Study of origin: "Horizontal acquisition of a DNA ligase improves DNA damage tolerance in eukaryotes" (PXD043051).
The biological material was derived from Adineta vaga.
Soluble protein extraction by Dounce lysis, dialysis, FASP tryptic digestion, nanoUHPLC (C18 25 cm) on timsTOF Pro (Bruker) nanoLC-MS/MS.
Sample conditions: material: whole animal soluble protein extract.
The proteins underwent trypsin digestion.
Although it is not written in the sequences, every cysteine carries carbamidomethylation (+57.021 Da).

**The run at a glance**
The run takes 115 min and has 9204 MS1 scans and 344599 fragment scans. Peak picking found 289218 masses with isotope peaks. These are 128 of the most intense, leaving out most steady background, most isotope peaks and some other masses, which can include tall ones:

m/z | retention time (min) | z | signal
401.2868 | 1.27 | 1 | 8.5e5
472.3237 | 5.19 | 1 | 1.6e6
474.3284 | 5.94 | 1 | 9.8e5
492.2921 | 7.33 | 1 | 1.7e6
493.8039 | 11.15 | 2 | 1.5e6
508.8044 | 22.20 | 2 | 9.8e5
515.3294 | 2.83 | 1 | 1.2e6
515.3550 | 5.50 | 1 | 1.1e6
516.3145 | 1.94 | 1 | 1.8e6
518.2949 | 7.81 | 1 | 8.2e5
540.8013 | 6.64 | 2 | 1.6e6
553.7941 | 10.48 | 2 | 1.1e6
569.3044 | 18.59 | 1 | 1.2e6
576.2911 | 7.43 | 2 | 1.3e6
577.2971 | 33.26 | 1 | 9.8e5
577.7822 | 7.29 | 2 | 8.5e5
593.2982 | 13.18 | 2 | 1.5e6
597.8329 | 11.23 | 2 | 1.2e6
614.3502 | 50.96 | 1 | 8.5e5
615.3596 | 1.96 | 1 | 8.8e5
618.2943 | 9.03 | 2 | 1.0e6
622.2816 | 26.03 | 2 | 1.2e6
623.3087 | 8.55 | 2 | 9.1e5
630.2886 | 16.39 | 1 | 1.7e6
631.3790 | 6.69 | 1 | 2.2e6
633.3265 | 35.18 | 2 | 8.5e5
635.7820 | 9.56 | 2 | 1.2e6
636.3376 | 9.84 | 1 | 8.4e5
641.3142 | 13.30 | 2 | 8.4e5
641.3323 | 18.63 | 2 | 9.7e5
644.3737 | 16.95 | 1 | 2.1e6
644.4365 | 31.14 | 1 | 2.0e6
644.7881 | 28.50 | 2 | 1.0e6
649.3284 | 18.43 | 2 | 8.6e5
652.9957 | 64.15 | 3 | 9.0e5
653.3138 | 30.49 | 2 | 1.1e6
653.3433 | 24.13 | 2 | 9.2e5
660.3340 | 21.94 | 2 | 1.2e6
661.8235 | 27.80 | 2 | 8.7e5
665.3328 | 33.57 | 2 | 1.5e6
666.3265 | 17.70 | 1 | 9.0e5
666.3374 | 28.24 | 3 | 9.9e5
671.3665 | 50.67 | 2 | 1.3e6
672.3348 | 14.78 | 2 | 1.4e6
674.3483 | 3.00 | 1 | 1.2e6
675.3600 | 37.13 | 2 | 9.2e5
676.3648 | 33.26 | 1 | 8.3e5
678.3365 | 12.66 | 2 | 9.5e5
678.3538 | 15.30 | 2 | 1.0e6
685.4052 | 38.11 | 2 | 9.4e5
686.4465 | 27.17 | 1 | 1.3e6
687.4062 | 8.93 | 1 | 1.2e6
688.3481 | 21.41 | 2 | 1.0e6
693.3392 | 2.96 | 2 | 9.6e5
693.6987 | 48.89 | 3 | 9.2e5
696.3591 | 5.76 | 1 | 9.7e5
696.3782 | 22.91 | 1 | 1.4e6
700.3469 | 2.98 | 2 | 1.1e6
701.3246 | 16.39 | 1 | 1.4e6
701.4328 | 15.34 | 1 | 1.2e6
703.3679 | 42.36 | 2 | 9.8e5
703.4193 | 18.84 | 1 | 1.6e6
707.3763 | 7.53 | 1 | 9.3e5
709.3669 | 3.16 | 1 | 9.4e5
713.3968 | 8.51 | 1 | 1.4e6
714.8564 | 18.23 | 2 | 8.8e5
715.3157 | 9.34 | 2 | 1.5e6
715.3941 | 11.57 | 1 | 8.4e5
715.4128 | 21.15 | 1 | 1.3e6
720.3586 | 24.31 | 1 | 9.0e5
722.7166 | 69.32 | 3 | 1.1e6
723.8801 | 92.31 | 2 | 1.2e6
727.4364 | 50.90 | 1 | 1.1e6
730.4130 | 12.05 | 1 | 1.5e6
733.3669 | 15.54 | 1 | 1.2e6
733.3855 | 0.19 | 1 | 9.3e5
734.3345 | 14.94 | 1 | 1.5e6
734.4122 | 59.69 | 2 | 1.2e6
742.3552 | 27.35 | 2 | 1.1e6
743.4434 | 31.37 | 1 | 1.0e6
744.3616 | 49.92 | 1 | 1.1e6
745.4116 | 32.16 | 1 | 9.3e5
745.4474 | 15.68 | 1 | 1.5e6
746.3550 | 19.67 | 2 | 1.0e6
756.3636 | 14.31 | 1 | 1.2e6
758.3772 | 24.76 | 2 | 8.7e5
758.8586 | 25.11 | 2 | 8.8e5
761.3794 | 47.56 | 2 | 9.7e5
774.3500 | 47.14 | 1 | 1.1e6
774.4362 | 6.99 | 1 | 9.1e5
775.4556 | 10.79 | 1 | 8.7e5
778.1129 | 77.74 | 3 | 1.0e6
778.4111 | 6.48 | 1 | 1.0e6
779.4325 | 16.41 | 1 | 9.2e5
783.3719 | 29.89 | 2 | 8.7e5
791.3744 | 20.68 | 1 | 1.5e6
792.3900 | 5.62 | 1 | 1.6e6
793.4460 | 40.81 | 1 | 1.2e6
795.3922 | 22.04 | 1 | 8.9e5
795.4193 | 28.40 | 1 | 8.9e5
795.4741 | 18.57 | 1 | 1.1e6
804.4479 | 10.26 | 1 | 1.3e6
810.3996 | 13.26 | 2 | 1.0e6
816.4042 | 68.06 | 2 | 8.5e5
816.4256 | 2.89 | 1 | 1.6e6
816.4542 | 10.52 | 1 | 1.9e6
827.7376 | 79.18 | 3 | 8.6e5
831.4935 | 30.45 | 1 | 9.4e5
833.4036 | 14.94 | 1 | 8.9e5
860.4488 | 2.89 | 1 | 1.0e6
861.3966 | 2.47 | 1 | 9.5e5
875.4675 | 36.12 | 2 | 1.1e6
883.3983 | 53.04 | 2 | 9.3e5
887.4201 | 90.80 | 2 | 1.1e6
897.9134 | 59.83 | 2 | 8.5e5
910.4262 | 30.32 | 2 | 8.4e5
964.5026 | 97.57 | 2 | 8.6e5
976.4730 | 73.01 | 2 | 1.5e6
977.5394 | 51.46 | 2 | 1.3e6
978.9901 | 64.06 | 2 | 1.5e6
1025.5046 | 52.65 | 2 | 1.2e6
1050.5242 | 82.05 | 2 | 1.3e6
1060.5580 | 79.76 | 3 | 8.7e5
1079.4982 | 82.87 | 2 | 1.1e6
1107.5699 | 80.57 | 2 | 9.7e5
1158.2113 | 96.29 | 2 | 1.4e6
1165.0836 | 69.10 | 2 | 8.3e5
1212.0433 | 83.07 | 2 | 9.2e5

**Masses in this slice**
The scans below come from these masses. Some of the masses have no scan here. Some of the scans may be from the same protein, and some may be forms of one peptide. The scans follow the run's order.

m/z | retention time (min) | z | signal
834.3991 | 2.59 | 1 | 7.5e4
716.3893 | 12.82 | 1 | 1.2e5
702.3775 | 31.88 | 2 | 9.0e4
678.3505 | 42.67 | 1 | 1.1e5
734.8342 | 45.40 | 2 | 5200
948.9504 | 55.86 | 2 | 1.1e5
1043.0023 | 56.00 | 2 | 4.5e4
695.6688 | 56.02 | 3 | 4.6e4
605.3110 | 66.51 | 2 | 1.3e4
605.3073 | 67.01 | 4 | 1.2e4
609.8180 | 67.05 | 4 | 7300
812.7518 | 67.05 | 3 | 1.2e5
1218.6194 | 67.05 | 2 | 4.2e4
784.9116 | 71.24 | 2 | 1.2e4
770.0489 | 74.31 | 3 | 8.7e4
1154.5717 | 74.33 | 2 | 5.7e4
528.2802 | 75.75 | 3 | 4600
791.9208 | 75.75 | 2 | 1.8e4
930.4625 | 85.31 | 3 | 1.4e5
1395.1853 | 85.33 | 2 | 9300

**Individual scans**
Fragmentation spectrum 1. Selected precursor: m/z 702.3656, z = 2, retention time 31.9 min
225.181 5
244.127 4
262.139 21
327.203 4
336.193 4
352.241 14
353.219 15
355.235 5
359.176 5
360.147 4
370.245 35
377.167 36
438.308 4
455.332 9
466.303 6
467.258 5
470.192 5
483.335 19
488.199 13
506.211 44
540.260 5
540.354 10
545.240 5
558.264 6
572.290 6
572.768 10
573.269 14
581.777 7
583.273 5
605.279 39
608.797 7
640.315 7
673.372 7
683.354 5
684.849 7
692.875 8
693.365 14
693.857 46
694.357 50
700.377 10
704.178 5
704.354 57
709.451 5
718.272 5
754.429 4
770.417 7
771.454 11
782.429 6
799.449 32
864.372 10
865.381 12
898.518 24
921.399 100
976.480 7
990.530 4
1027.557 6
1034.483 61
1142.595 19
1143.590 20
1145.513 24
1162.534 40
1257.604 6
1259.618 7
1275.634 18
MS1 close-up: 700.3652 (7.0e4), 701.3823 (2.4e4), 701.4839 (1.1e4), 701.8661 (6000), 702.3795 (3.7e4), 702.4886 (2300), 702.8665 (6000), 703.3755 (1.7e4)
Call: KLQIGCVVEDDK
Confidence in the match: 0.99
Other candidates: -
Interpreted peaks: 244.127 -> y2-H2O, 262.139 -> y2, 353.219 -> b3-NH3, 355.235 -> int(LQI), 359.176 -> int(CVV), 360.147 -> y3-NH3, 370.245 -> b3, 377.167 -> y3, 455.332 -> a4, 466.303 -> b4-NH3, 483.335 -> b4, 488.199 -> y4-H2O, 506.211 -> y4, 540.354 -> b5, 572.768 -> y10-H2O^2, 573.269 -> y10-NH3^2, 581.777 -> y10^2, 605.279 -> y5, 683.354 -> b6-NH3, 693.365 -> parent-H2O^2, 693.857 -> parent-NH3^2, 694.357 -> parent-NH3^2 M+1, 700.377 -> b6, 704.354 -> y6, 771.454 -> a7, 782.429 -> b7-NH3, 799.449 -> b7, 864.372 -> y7, 898.518 -> b8, 921.399 -> y8, 1027.557 -> b9, 1034.483 -> y9, 1142.595 -> b10, 1143.590 -> b10 M+1, 1145.513 -> y10-NH3, 1162.534 -> y10, 1257.604 -> b11, 1275.634 -> y11

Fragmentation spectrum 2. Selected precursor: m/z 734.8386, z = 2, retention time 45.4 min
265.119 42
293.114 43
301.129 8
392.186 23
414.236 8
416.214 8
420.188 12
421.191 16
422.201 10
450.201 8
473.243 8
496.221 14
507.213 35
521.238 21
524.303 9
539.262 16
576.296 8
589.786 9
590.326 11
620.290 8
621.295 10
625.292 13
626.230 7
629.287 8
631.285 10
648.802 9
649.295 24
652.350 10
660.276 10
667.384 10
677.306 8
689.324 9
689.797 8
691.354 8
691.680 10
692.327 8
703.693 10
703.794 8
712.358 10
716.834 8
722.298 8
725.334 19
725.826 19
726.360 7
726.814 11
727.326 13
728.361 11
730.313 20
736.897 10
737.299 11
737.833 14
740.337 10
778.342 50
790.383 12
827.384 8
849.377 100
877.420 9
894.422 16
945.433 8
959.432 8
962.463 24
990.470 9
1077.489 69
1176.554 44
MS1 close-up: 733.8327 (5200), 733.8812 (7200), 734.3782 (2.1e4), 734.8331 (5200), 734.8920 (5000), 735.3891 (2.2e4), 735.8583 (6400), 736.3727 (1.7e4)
Call: YEVDLAEQTHYT
Confidence in the match: 0.99
Other candidates: -
Interpreted peaks: 265.119 -> a2, 293.114 -> b2, 301.129 -> int(HY), 392.186 -> b3, 420.188 -> y3, 496.221 -> int(EQTH), 507.213 -> b4, 521.238 -> y4, 620.290 -> b5, 631.285 -> y5-H2O, 649.295 -> y5, 725.826 -> parent-H2O^2, 778.342 -> y6, 849.377 -> y7, 945.433 -> y8-NH3, 962.463 -> y8, 1077.489 -> y9, 1176.554 -> y10

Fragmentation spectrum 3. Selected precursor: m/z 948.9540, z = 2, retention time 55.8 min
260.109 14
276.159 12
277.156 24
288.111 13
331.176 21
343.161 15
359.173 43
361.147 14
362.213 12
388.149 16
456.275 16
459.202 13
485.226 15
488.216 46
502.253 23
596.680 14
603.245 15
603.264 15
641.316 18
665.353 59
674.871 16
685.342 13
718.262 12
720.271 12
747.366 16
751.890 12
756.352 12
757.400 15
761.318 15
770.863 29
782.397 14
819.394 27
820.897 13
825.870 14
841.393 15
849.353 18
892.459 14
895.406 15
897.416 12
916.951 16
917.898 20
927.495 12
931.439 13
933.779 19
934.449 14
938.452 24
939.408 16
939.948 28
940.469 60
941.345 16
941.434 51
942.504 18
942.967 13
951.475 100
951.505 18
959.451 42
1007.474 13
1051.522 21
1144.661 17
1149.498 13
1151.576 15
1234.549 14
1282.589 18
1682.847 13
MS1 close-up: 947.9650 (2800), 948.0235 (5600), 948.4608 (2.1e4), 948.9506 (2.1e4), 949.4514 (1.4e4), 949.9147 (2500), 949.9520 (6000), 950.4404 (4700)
Call: CVVEDDKIGTDFLEEK
Confidence in the match: 0.99
Other candidates: -
Interpreted peaks: 260.109 -> b2, 276.159 -> y2, 331.176 -> a3, 359.173 -> b3, 488.216 -> b4, 603.245 -> b5, 665.353 -> y5, 718.262 -> b6, 819.394 -> y14^2, 938.452 -> y8, 939.948 -> parent-H2O^2, 941.434 -> b8-H2O, 959.451 -> b8, 1051.522 -> y9

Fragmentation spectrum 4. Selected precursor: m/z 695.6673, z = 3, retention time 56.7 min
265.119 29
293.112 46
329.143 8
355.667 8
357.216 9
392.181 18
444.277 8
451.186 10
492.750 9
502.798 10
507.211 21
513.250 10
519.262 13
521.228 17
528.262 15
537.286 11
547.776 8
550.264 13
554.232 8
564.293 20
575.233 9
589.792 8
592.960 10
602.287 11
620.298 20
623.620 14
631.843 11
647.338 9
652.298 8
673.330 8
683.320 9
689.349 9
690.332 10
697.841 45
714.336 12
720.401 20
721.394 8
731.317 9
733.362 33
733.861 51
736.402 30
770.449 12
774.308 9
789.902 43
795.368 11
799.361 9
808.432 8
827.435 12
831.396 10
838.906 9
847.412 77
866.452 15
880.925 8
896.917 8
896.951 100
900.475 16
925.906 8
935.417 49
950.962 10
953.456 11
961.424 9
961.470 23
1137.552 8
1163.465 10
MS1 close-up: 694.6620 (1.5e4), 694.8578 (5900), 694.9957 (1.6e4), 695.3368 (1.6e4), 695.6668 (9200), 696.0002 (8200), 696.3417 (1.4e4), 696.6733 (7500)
Relative to scan 2, the neutral mass is about 616.32 Da heavier. The peaks in common include scan 2's b2, b3, b4 and b5.
Call: YEVDLAEQTHYTVFNQK
Confidence in the match: 0.99
Other candidates: -
Interpreted peaks: 265.119 -> a2, 293.112 -> b2, 392.181 -> b3, 507.211 -> b4, 519.262 -> y4-NH3, 602.287 -> b5-H2O, 620.298 -> b5, 673.330 -> b6-H2O, 697.841 -> y11^2, 733.362 -> y12^2, 733.861 -> y12^2 M+1, 736.402 -> y6, 789.902 -> y13^2, 838.906 -> y14-NH3^2, 847.412 -> y14^2, 896.917 -> b15-H2O^2, 896.951 -> y15^2, 961.424 -> b16-NH3^2, 961.470 -> y16^2

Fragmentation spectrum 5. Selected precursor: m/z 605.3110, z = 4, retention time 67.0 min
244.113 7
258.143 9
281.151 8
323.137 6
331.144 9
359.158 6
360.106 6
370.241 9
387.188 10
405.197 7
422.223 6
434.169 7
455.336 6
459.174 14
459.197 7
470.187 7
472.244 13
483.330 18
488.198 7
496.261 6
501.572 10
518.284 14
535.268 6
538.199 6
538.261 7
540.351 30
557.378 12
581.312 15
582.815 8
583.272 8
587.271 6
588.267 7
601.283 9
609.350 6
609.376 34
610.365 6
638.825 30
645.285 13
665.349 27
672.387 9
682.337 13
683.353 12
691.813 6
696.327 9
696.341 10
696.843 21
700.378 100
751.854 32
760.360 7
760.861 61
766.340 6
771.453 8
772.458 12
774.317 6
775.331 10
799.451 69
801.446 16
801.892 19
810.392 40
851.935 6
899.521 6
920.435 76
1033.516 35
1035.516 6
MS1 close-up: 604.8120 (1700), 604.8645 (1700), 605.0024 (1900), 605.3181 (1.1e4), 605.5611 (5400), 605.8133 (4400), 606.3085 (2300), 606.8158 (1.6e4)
Against scan 1, the neutral mass is about 1014.50 Da heavier. Shared peaks include that scan's b3, b4, b5, b6 and b7.
Call: KLQIGCVVEDDKIGT(-18.01)DFLEEK
Confidence in the match: 0.60
Other candidates: KLQIGCVVEDDKIGTD(-18.01)FLEEK - 0.30
Interpreted peaks (top candidate): 258.143 -> y2-H2O, 331.144 -> int(IGC), 359.158 -> int(DDK), 360.106 -> int(EDD), 370.241 -> b3, 387.188 -> y3-H2O, 405.197 -> y3, 455.336 -> a4, 459.174 -> int(VEDD), 472.244 -> int(DDKI), 483.330 -> b4, 488.198 -> int(EDDK), 518.284 -> y4, 540.351 -> b5, 581.312 -> y10^2, 638.825 -> y11^2, 665.349 -> y5, 672.387 -> a6, 683.353 -> b6-NH3, 696.341 -> y12^2, 700.378 -> b6, 751.854 -> y13-H2O^2, 760.861 -> y13^2, 771.453 -> a7, 799.451 -> b7, 801.892 -> y14-NH3^2, 810.392 -> y14^2, 920.435 -> y8, 1033.516 -> y9

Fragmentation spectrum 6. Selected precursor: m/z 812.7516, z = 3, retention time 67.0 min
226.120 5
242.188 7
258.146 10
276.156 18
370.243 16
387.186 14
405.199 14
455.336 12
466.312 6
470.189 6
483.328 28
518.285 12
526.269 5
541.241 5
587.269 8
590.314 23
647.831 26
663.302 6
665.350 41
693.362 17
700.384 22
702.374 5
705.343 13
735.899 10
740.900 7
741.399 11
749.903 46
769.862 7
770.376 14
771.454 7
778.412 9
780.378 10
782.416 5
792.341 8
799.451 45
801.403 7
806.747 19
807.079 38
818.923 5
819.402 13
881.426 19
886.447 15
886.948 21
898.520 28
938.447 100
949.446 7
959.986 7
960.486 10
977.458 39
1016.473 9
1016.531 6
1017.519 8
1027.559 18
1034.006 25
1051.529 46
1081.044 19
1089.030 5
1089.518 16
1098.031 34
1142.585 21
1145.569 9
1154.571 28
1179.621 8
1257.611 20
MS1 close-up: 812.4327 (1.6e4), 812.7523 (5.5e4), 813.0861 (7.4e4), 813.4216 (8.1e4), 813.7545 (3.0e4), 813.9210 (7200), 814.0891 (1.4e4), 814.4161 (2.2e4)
Compared with scan 3, the neutral mass is about 539.34 Da heavier. The peaks in common include that scan's y2, y5, y8, y9 and y14^2. Shifted by that mass: that scan's b2 to 799.451 (b7 here), b3 to 898.520 (b8 here), b4 to 1027.559 (b9 here), b5 to 1142.585 (b10 here), b6 to 1257.611 (b11 here).
Call: KLQIGCVVEDDKIGTDFLEEK
Confidence in the match: 0.99
Other candidates: -
Interpreted peaks: 242.188 -> b2, 258.146 -> y2-H2O, 276.156 -> y2, 370.243 -> b3, 387.186 -> y3-H2O, 405.199 -> y3, 455.336 -> a4, 483.328 -> b4, 518.285 -> y4, 526.269 -> y9^2, 590.314 -> y10^2, 647.831 -> y11^2, 665.350 -> y5, 693.362 -> b12^2, 700.384 -> b6, 705.343 -> y12^2, 740.900 -> b13-H2O^2, 741.399 -> b13-NH3^2, 749.903 -> b13^2, 769.862 -> y13^2, 771.454 -> a7, 778.412 -> b14^2, 780.378 -> y6, 782.416 -> b7-NH3, 799.451 -> b7, 806.747 -> parent-H2O^3, 807.079 -> parent-NH3^3, 819.402 -> y14^2, 881.426 -> y7, 886.447 -> b16^2, 886.948 -> b16^2 M+1, 898.520 -> b8, 938.447 -> y8, 959.986 -> b17^2, 960.486 -> b17^2 M+1, 977.458 -> y17^2, 1016.531 -> b18^2, 1027.559 -> b9, 1034.006 -> y18^2, 1051.529 -> y9, 1081.044 -> b19^2, 1089.030 -> y19-H2O^2, 1089.518 -> y19-NH3^2, 1098.031 -> y19^2, 1142.585 -> b10, 1145.569 -> b20^2, 1154.571 -> y20^2, 1179.621 -> y10, 1257.611 -> b11

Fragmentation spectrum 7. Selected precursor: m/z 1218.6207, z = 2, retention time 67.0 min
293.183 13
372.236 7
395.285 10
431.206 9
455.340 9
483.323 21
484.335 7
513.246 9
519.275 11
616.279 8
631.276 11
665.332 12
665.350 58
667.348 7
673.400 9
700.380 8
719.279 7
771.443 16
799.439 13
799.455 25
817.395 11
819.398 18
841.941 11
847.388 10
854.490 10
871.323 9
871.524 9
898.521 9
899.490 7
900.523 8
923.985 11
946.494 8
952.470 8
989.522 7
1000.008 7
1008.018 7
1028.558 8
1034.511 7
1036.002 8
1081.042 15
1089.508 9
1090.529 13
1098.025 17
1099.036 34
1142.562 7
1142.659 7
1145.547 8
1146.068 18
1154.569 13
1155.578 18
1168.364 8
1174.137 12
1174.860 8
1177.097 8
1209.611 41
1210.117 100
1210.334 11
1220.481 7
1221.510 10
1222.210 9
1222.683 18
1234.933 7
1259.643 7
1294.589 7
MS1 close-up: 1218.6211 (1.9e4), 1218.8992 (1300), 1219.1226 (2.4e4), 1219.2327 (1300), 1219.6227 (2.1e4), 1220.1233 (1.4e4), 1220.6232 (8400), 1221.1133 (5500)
Same neutral mass as scan 6, in a different charge state and at about the same time. Shared peaks include scan 6's b7, b8, b19^2, b20^2, y5, y14^2, y19^2 and y20^2.
Call: KLQIGCVVEDDKIGTDFLEEK
Confidence in the match: 0.90
Other candidates: -
Interpreted peaks: 483.323 -> b4, 665.350 -> y5, 700.380 -> b6, 799.455 -> b7, 819.398 -> y14^2, 898.521 -> b8, 1008.018 -> b18-NH3^2, 1034.511 -> y9-NH3, 1081.042 -> b19^2, 1089.508 -> y19-NH3^2, 1098.025 -> y19^2, 1145.547 -> b20^2, 1146.068 -> y20-NH3^2, 1154.569 -> y20^2, 1209.611 -> parent-H2O^2, 1210.117 -> parent-NH3^2

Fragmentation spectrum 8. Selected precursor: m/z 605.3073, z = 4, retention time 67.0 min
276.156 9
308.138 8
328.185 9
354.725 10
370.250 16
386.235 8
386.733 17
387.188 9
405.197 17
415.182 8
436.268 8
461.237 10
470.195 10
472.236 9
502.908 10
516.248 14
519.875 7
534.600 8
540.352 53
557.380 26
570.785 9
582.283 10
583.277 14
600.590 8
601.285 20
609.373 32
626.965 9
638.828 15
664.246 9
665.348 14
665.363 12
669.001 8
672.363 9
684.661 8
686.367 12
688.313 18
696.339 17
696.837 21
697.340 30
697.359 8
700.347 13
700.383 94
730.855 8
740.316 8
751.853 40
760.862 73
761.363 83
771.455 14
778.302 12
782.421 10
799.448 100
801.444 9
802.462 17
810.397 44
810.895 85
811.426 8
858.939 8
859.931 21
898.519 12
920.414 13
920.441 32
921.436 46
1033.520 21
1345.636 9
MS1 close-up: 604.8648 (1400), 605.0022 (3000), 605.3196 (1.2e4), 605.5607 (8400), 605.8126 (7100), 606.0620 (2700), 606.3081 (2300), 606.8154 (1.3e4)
Relative to scan 7, this peptide measures about 18.03 Da lighter. The peaks in common include scan 7's b6, b7, b8 and y5. Moved by the same mass, divided by the ion's charge: scan 7's y14^2 to 810.397.
Call: KLQIGCVVEDDKIGT(-18.01)DFLEEK
Confidence in the match: 0.60
Other candidates: KLQIGCVVEDDKIGTD(-18.01)FLEEK - 0.30
Interpreted peaks (top candidate): 276.156 -> y2, 328.185 -> int(VVE), 370.250 -> b3, 387.188 -> y3-H2O, 405.197 -> y3, 540.352 -> b5, 626.965 -> y16^3, 638.828 -> y11^2, 665.348 -> y5, 696.339 -> y12^2, 696.837 -> y12^2 M+1, 697.340 -> y12^2 M+2, 700.383 -> b6, 751.853 -> y13-H2O^2, 760.862 -> y13^2, 761.363 -> y13^2 M+1, 771.455 -> a7, 782.421 -> b7-NH3, 799.448 -> b7, 810.397 -> y14^2, 810.895 -> y14^2 M+1, 811.426 -> b15-NH3^2, 859.931 -> y15^2, 898.519 -> b8, 920.441 -> y8, 1033.520 -> y9

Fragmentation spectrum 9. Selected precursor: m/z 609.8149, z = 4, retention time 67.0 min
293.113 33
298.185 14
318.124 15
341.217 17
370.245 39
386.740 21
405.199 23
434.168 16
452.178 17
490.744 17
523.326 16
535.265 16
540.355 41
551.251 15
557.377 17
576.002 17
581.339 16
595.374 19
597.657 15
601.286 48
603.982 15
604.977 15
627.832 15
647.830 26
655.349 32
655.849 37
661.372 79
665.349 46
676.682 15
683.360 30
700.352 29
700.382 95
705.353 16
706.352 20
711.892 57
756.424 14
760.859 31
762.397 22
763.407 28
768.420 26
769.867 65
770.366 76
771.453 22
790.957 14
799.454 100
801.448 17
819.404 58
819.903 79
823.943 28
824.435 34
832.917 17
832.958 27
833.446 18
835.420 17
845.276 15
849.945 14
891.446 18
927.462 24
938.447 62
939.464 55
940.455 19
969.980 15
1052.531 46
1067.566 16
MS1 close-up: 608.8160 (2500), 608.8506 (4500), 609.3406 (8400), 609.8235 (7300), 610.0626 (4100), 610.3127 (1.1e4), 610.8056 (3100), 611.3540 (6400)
Same neutral mass as scan 6, at another charge and at about the same time. Shared peaks include that scan's b7, y3, y5, y8, y11^2, y12^2, y13^2 and y14^2.
Call: KLQIGCVVEDDKIGTDFLEEK
Confidence in the match: 0.99
Other candidates: -
Interpreted peaks: 370.245 -> b3, 405.199 -> y3, 523.326 -> b5-NH3, 540.355 -> b5, 647.830 -> y11^2, 665.349 -> y5, 683.360 -> b6-NH3, 700.382 -> b6, 705.353 -> y12^2, 760.859 -> y13-H2O^2, 769.867 -> y13^2, 770.366 -> y13^2 M+1, 771.453 -> a7, 799.454 -> b7, 819.404 -> y14^2, 819.903 -> y14^2 M+1, 938.447 -> y8

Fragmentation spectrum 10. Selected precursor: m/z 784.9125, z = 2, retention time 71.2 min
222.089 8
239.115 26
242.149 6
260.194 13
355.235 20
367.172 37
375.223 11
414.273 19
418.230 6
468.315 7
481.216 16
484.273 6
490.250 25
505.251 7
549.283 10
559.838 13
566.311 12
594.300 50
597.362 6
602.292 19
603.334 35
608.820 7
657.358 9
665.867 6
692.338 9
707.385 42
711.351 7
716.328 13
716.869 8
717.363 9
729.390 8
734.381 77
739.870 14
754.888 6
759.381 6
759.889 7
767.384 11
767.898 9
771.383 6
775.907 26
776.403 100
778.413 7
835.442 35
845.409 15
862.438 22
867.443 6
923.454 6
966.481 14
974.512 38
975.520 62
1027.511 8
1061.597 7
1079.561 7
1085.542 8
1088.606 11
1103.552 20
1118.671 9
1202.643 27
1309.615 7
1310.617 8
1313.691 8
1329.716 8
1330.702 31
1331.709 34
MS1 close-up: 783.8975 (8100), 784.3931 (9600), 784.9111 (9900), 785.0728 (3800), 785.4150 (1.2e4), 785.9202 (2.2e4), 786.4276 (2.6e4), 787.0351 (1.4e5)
Call: THQNILQMLDDLK
Confidence in the match: 0.99
Other candidates: -
Interpreted peaks: 239.115 -> b2, 242.149 -> int(LQ), 260.194 -> y2, 355.235 -> int(ILQ), 367.172 -> b3, 375.223 -> y3, 418.230 -> b7^2, 481.216 -> b4, 490.250 -> y4, 594.300 -> b5, 603.334 -> y5, 707.385 -> b6, 734.381 -> y6, 775.907 -> parent-H2O^2, 776.403 -> parent-NH3^2, 835.442 -> b7, 845.409 -> y7-NH3, 862.438 -> y7, 966.481 -> b8, 975.520 -> y8, 1079.561 -> b9, 1088.606 -> y9, 1202.643 -> y10, 1309.615 -> b11, 1310.617 -> b11 M+1, 1313.691 -> y11-NH3, 1330.702 -> y11, 1331.709 -> y11 M+1

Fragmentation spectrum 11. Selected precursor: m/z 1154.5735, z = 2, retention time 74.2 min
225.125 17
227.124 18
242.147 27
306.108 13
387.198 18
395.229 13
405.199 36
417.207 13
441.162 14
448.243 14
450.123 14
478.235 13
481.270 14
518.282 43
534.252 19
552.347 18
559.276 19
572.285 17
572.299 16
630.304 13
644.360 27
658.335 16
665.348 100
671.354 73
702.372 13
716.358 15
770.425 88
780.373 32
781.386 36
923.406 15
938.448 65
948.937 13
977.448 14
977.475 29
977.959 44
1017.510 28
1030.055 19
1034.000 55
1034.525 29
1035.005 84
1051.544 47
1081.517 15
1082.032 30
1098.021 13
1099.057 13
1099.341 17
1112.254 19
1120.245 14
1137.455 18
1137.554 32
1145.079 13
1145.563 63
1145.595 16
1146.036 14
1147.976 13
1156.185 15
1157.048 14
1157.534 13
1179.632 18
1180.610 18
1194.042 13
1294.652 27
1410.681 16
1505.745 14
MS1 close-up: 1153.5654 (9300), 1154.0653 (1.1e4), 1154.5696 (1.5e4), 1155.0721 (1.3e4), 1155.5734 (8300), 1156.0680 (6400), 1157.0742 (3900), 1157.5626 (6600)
Compared with scan 7, the neutral mass is about 128.09 Da lighter. Shared peaks include scan 7's y5 and y19^2. Shifted by that mass, divided by the ion's charge: that scan's b6 to 572.285 (b5 here), b7 to 671.354 (b6 here), b8 to 770.425 (b7 here), b20^2 to 1081.517 (b19^2 here).
Call: LQIGCVVEDDKIGTDFLEEK
Confidence in the match: 0.99
Other candidates: -
Interpreted peaks: 225.125 -> b2-NH3, 242.147 -> b2, 395.229 -> b4-NH3, 405.199 -> y3, 518.282 -> y4, 572.285 -> b5, 665.348 -> y5, 671.354 -> b6, 770.425 -> b7, 780.373 -> y6, 938.448 -> y8, 948.937 -> y16^2, 977.448 -> y17^2, 1034.000 -> y18^2, 1034.525 -> y9-NH3, 1051.544 -> y9, 1081.517 -> b19^2, 1098.021 -> y19^2, 1145.563 -> parent-H2O^2, 1179.632 -> y10, 1294.652 -> y11, 1410.681 -> b13-NH3

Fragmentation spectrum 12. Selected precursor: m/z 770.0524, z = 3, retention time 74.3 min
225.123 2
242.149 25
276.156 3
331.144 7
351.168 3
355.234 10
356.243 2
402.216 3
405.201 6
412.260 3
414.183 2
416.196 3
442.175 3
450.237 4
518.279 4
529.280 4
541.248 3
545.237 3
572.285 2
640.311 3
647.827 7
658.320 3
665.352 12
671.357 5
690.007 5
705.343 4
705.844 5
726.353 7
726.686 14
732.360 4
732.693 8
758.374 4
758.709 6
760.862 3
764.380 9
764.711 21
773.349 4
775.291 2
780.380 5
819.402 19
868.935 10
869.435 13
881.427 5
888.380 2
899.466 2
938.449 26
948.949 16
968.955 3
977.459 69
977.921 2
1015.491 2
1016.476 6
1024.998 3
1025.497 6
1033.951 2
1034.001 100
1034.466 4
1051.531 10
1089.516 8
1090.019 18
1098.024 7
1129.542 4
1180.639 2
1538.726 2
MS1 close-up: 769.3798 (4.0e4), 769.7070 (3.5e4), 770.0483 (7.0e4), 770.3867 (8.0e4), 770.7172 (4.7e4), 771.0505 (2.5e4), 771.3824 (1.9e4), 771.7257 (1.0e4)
Same neutral mass as scan 11, in a different charge state and at about the same time. Shared peaks include that scan's y5, y6, y8, y9, y16^2, y17^2, y18^2 and y19^2.
Call: LQIGCVVEDDKIGTDFLEEK
Confidence in the match: 0.99
Other candidates: -
Interpreted peaks: 225.123 -> b2-NH3, 242.149 -> b2, 276.156 -> y2, 331.144 -> int(IGC), 355.234 -> b3, 405.201 -> y3, 412.260 -> b4, 416.196 -> int(GCVV), 518.279 -> y4, 572.285 -> b5, 647.827 -> y11^2, 665.352 -> y5, 671.357 -> b6, 705.343 -> y12^2, 705.844 -> b13-NH3^2, 732.360 -> y19^3, 732.693 -> y19^3 M+1, 760.862 -> y13-H2O^2, 764.380 -> parent-NH3^3, 764.711 -> parent-NH3^3 M+1, 780.380 -> y6, 819.402 -> y14^2, 868.935 -> y15^2, 869.435 -> y15^2 M+1, 881.427 -> y7, 899.466 -> b8, 938.449 -> y8, 948.949 -> y16^2, 968.955 -> y17-NH3^2, 977.459 -> y17^2, 1024.998 -> y18-H2O^2, 1025.497 -> y18-NH3^2, 1034.001 -> y18^2, 1051.531 -> y9, 1089.516 -> y19-NH3^2, 1090.019 -> y19-NH3^2 M+1, 1098.024 -> y19^2, 1538.726 -> y13

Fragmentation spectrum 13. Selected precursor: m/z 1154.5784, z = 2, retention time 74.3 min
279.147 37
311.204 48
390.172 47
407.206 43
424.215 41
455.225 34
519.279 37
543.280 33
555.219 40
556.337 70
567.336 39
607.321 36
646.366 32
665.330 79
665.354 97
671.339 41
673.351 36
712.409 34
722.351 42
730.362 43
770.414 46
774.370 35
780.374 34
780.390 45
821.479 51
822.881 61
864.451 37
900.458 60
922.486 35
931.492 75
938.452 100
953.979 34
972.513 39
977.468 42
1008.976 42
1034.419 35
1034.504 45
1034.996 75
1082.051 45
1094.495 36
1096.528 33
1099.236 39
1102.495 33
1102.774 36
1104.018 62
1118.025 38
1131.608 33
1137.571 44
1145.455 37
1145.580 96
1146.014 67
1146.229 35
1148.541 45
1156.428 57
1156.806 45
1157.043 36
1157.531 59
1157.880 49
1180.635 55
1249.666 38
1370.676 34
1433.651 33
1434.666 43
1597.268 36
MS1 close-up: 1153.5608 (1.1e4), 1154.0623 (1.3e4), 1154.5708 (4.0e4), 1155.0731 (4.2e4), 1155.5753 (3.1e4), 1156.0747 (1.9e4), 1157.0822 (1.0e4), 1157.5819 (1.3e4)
The same neutral mass as scan 12, at another charge and at about the same time. The peaks in common include that scan's y5, y6, y8 and y17^2.
Call: LQIGCVVEDDKIGTDFLEEK
Confidence in the match: 0.90
Other candidates: -
Interpreted peaks: 665.354 -> y5, 770.414 -> b7, 780.374 -> y6, 938.452 -> y8, 977.468 -> y17^2, 1034.504 -> y9-NH3, 1145.580 -> parent-H2O^2, 1370.676 -> b12

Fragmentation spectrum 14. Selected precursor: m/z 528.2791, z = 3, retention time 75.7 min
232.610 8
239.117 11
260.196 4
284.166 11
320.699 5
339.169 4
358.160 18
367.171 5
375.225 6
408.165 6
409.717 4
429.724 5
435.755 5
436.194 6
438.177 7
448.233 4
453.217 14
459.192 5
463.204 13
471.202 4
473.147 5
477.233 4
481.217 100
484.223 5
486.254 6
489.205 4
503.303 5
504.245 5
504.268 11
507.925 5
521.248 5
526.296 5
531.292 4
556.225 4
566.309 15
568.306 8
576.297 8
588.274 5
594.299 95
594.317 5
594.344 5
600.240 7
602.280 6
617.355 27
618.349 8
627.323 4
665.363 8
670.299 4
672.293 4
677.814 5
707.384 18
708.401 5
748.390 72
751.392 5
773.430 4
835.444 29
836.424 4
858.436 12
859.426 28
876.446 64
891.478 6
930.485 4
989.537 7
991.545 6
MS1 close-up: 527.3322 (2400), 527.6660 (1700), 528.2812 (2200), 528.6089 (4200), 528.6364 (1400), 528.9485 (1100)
Call: unknown

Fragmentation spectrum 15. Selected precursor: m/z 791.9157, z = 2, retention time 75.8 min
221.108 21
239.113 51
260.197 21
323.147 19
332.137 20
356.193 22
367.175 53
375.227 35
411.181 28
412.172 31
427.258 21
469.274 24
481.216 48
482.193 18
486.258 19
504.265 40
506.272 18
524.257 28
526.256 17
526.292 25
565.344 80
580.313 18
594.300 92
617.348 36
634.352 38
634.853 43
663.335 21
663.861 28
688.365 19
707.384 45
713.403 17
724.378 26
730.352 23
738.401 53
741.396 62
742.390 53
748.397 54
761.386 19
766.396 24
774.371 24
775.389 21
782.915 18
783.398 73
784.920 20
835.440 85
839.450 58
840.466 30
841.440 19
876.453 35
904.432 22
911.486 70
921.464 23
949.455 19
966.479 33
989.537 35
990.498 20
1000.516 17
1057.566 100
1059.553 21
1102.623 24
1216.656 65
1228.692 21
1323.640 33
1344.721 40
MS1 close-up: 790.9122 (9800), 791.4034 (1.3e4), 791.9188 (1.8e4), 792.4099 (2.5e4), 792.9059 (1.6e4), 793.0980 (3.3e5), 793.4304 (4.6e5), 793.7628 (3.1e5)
Call: no reliable match

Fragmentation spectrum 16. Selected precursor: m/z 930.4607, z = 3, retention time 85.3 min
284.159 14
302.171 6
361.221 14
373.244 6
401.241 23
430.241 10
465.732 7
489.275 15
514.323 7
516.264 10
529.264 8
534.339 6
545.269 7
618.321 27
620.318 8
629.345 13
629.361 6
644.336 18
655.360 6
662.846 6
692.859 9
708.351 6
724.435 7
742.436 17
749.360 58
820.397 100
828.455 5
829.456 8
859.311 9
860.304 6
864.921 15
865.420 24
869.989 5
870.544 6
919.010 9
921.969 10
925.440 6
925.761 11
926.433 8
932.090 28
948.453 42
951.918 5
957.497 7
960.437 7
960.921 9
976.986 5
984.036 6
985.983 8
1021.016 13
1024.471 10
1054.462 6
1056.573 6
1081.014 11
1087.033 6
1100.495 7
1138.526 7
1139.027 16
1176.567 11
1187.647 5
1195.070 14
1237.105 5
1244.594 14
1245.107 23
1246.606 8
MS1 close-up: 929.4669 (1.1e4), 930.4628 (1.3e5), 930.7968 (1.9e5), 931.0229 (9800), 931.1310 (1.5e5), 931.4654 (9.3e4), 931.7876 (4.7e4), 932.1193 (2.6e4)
Call: STIVLDIKPWDDETDLQAMEKSVR
Confidence in the match: 0.90
Other candidates: -
Interpreted peaks: 284.159 -> b3-H2O, 302.171 -> b3, 361.221 -> y3, 373.244 -> a4, 401.241 -> b4, 514.323 -> b5, 629.345 -> b6, 724.435 -> b7-H2O, 742.436 -> b7, 864.921 -> b15^2, 865.420 -> b15^2 M+1, 870.544 -> b8, 951.918 -> y16-NH3^2, 960.437 -> y16^2, 976.986 -> b17-NH3^2, 1021.016 -> b18^2, 1024.471 -> y17^2, 1081.014 -> y18^2, 1138.526 -> y19^2, 1139.027 -> y19^2 M+1, 1195.070 -> y20^2

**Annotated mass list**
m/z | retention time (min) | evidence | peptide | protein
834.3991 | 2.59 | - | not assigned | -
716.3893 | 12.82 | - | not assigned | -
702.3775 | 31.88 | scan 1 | KLQIGCVVEDDK | Translation elongation factor EF1B beta/delta subunit guanine nucleotide exchange domain-containing protein (A0A816BGL2)
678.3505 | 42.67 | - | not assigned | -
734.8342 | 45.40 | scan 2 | YEVDLAEQTHYT | Translation elongation factor EF1B beta/delta subunit guanine nucleotide exchange domain-containing protein (A0A816BGL2)
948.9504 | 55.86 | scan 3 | CVVEDDKIGTDFLEEK | Translation elongation factor EF1B beta/delta subunit guanine nucleotide exchange domain-containing protein (A0A816BGL2)
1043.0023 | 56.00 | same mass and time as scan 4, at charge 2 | YEVDLAEQTHYTVFNQK | Translation elongation factor EF1B beta/delta subunit guanine nucleotide exchange domain-containing protein (A0A816BGL2)
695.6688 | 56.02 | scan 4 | YEVDLAEQTHYTVFNQK | Translation elongation factor EF1B beta/delta subunit guanine nucleotide exchange domain-containing protein (A0A816BGL2)
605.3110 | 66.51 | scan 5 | KLQIGCVVEDDKIGT(-18.01)DFLEEK (site uncertain) | Translation elongation factor EF1B beta/delta subunit guanine nucleotide exchange domain-containing protein (A0A816BGL2)
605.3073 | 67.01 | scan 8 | KLQIGCVVEDDKIGT(-18.01)DFLEEK (site uncertain) | Translation elongation factor EF1B beta/delta subunit guanine nucleotide exchange domain-containing protein (A0A816BGL2)
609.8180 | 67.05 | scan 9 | KLQIGCVVEDDKIGTDFLEEK | Translation elongation factor EF1B beta/delta subunit guanine nucleotide exchange domain-containing protein (A0A816BGL2)
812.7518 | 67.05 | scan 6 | KLQIGCVVEDDKIGTDFLEEK | Translation elongation factor EF1B beta/delta subunit guanine nucleotide exchange domain-containing protein (A0A816BGL2)
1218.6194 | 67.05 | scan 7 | KLQIGCVVEDDKIGTDFLEEK | Translation elongation factor EF1B beta/delta subunit guanine nucleotide exchange domain-containing protein (A0A816BGL2)
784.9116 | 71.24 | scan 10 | THQNILQMLDDLK | Translation elongation factor EF1B beta/delta subunit guanine nucleotide exchange domain-containing protein (A0A816BGL2)
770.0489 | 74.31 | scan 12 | LQIGCVVEDDKIGTDFLEEK | Translation elongation factor EF1B beta/delta subunit guanine nucleotide exchange domain-containing protein (A0A816BGL2)
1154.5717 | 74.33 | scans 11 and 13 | LQIGCVVEDDKIGTDFLEEK | Translation elongation factor EF1B beta/delta subunit guanine nucleotide exchange domain-containing protein (A0A816BGL2)
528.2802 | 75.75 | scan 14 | not assigned | -
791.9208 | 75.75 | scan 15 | not assigned | -
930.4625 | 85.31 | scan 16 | STIVLDIKPWDDETDLQAMEKSVR | Translation elongation factor EF1B beta/delta subunit guanine nucleotide exchange domain-containing protein (A0A816BGL2)
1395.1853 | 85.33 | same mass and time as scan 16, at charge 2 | STIVLDIKPWDDETDLQAMEKSVR | Translation elongation factor EF1B beta/delta subunit guanine nucleotide exchange domain-containing protein (A0A816BGL2)

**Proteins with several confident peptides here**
- Scans 1, 2, 3, 4, 5, 6, 7, 8, 9, 10, 11, 12, 13 and 16: 8 peptides of Translation elongation factor EF1B beta/delta subunit guanine nucleotide exchange domain-containing protein (XAT740_LOCUS48664, A0A816BGL2, Adineta ricciae). These scans cover residues 15-31, 98-110, 176-199 and 222-242 of its 261 residues.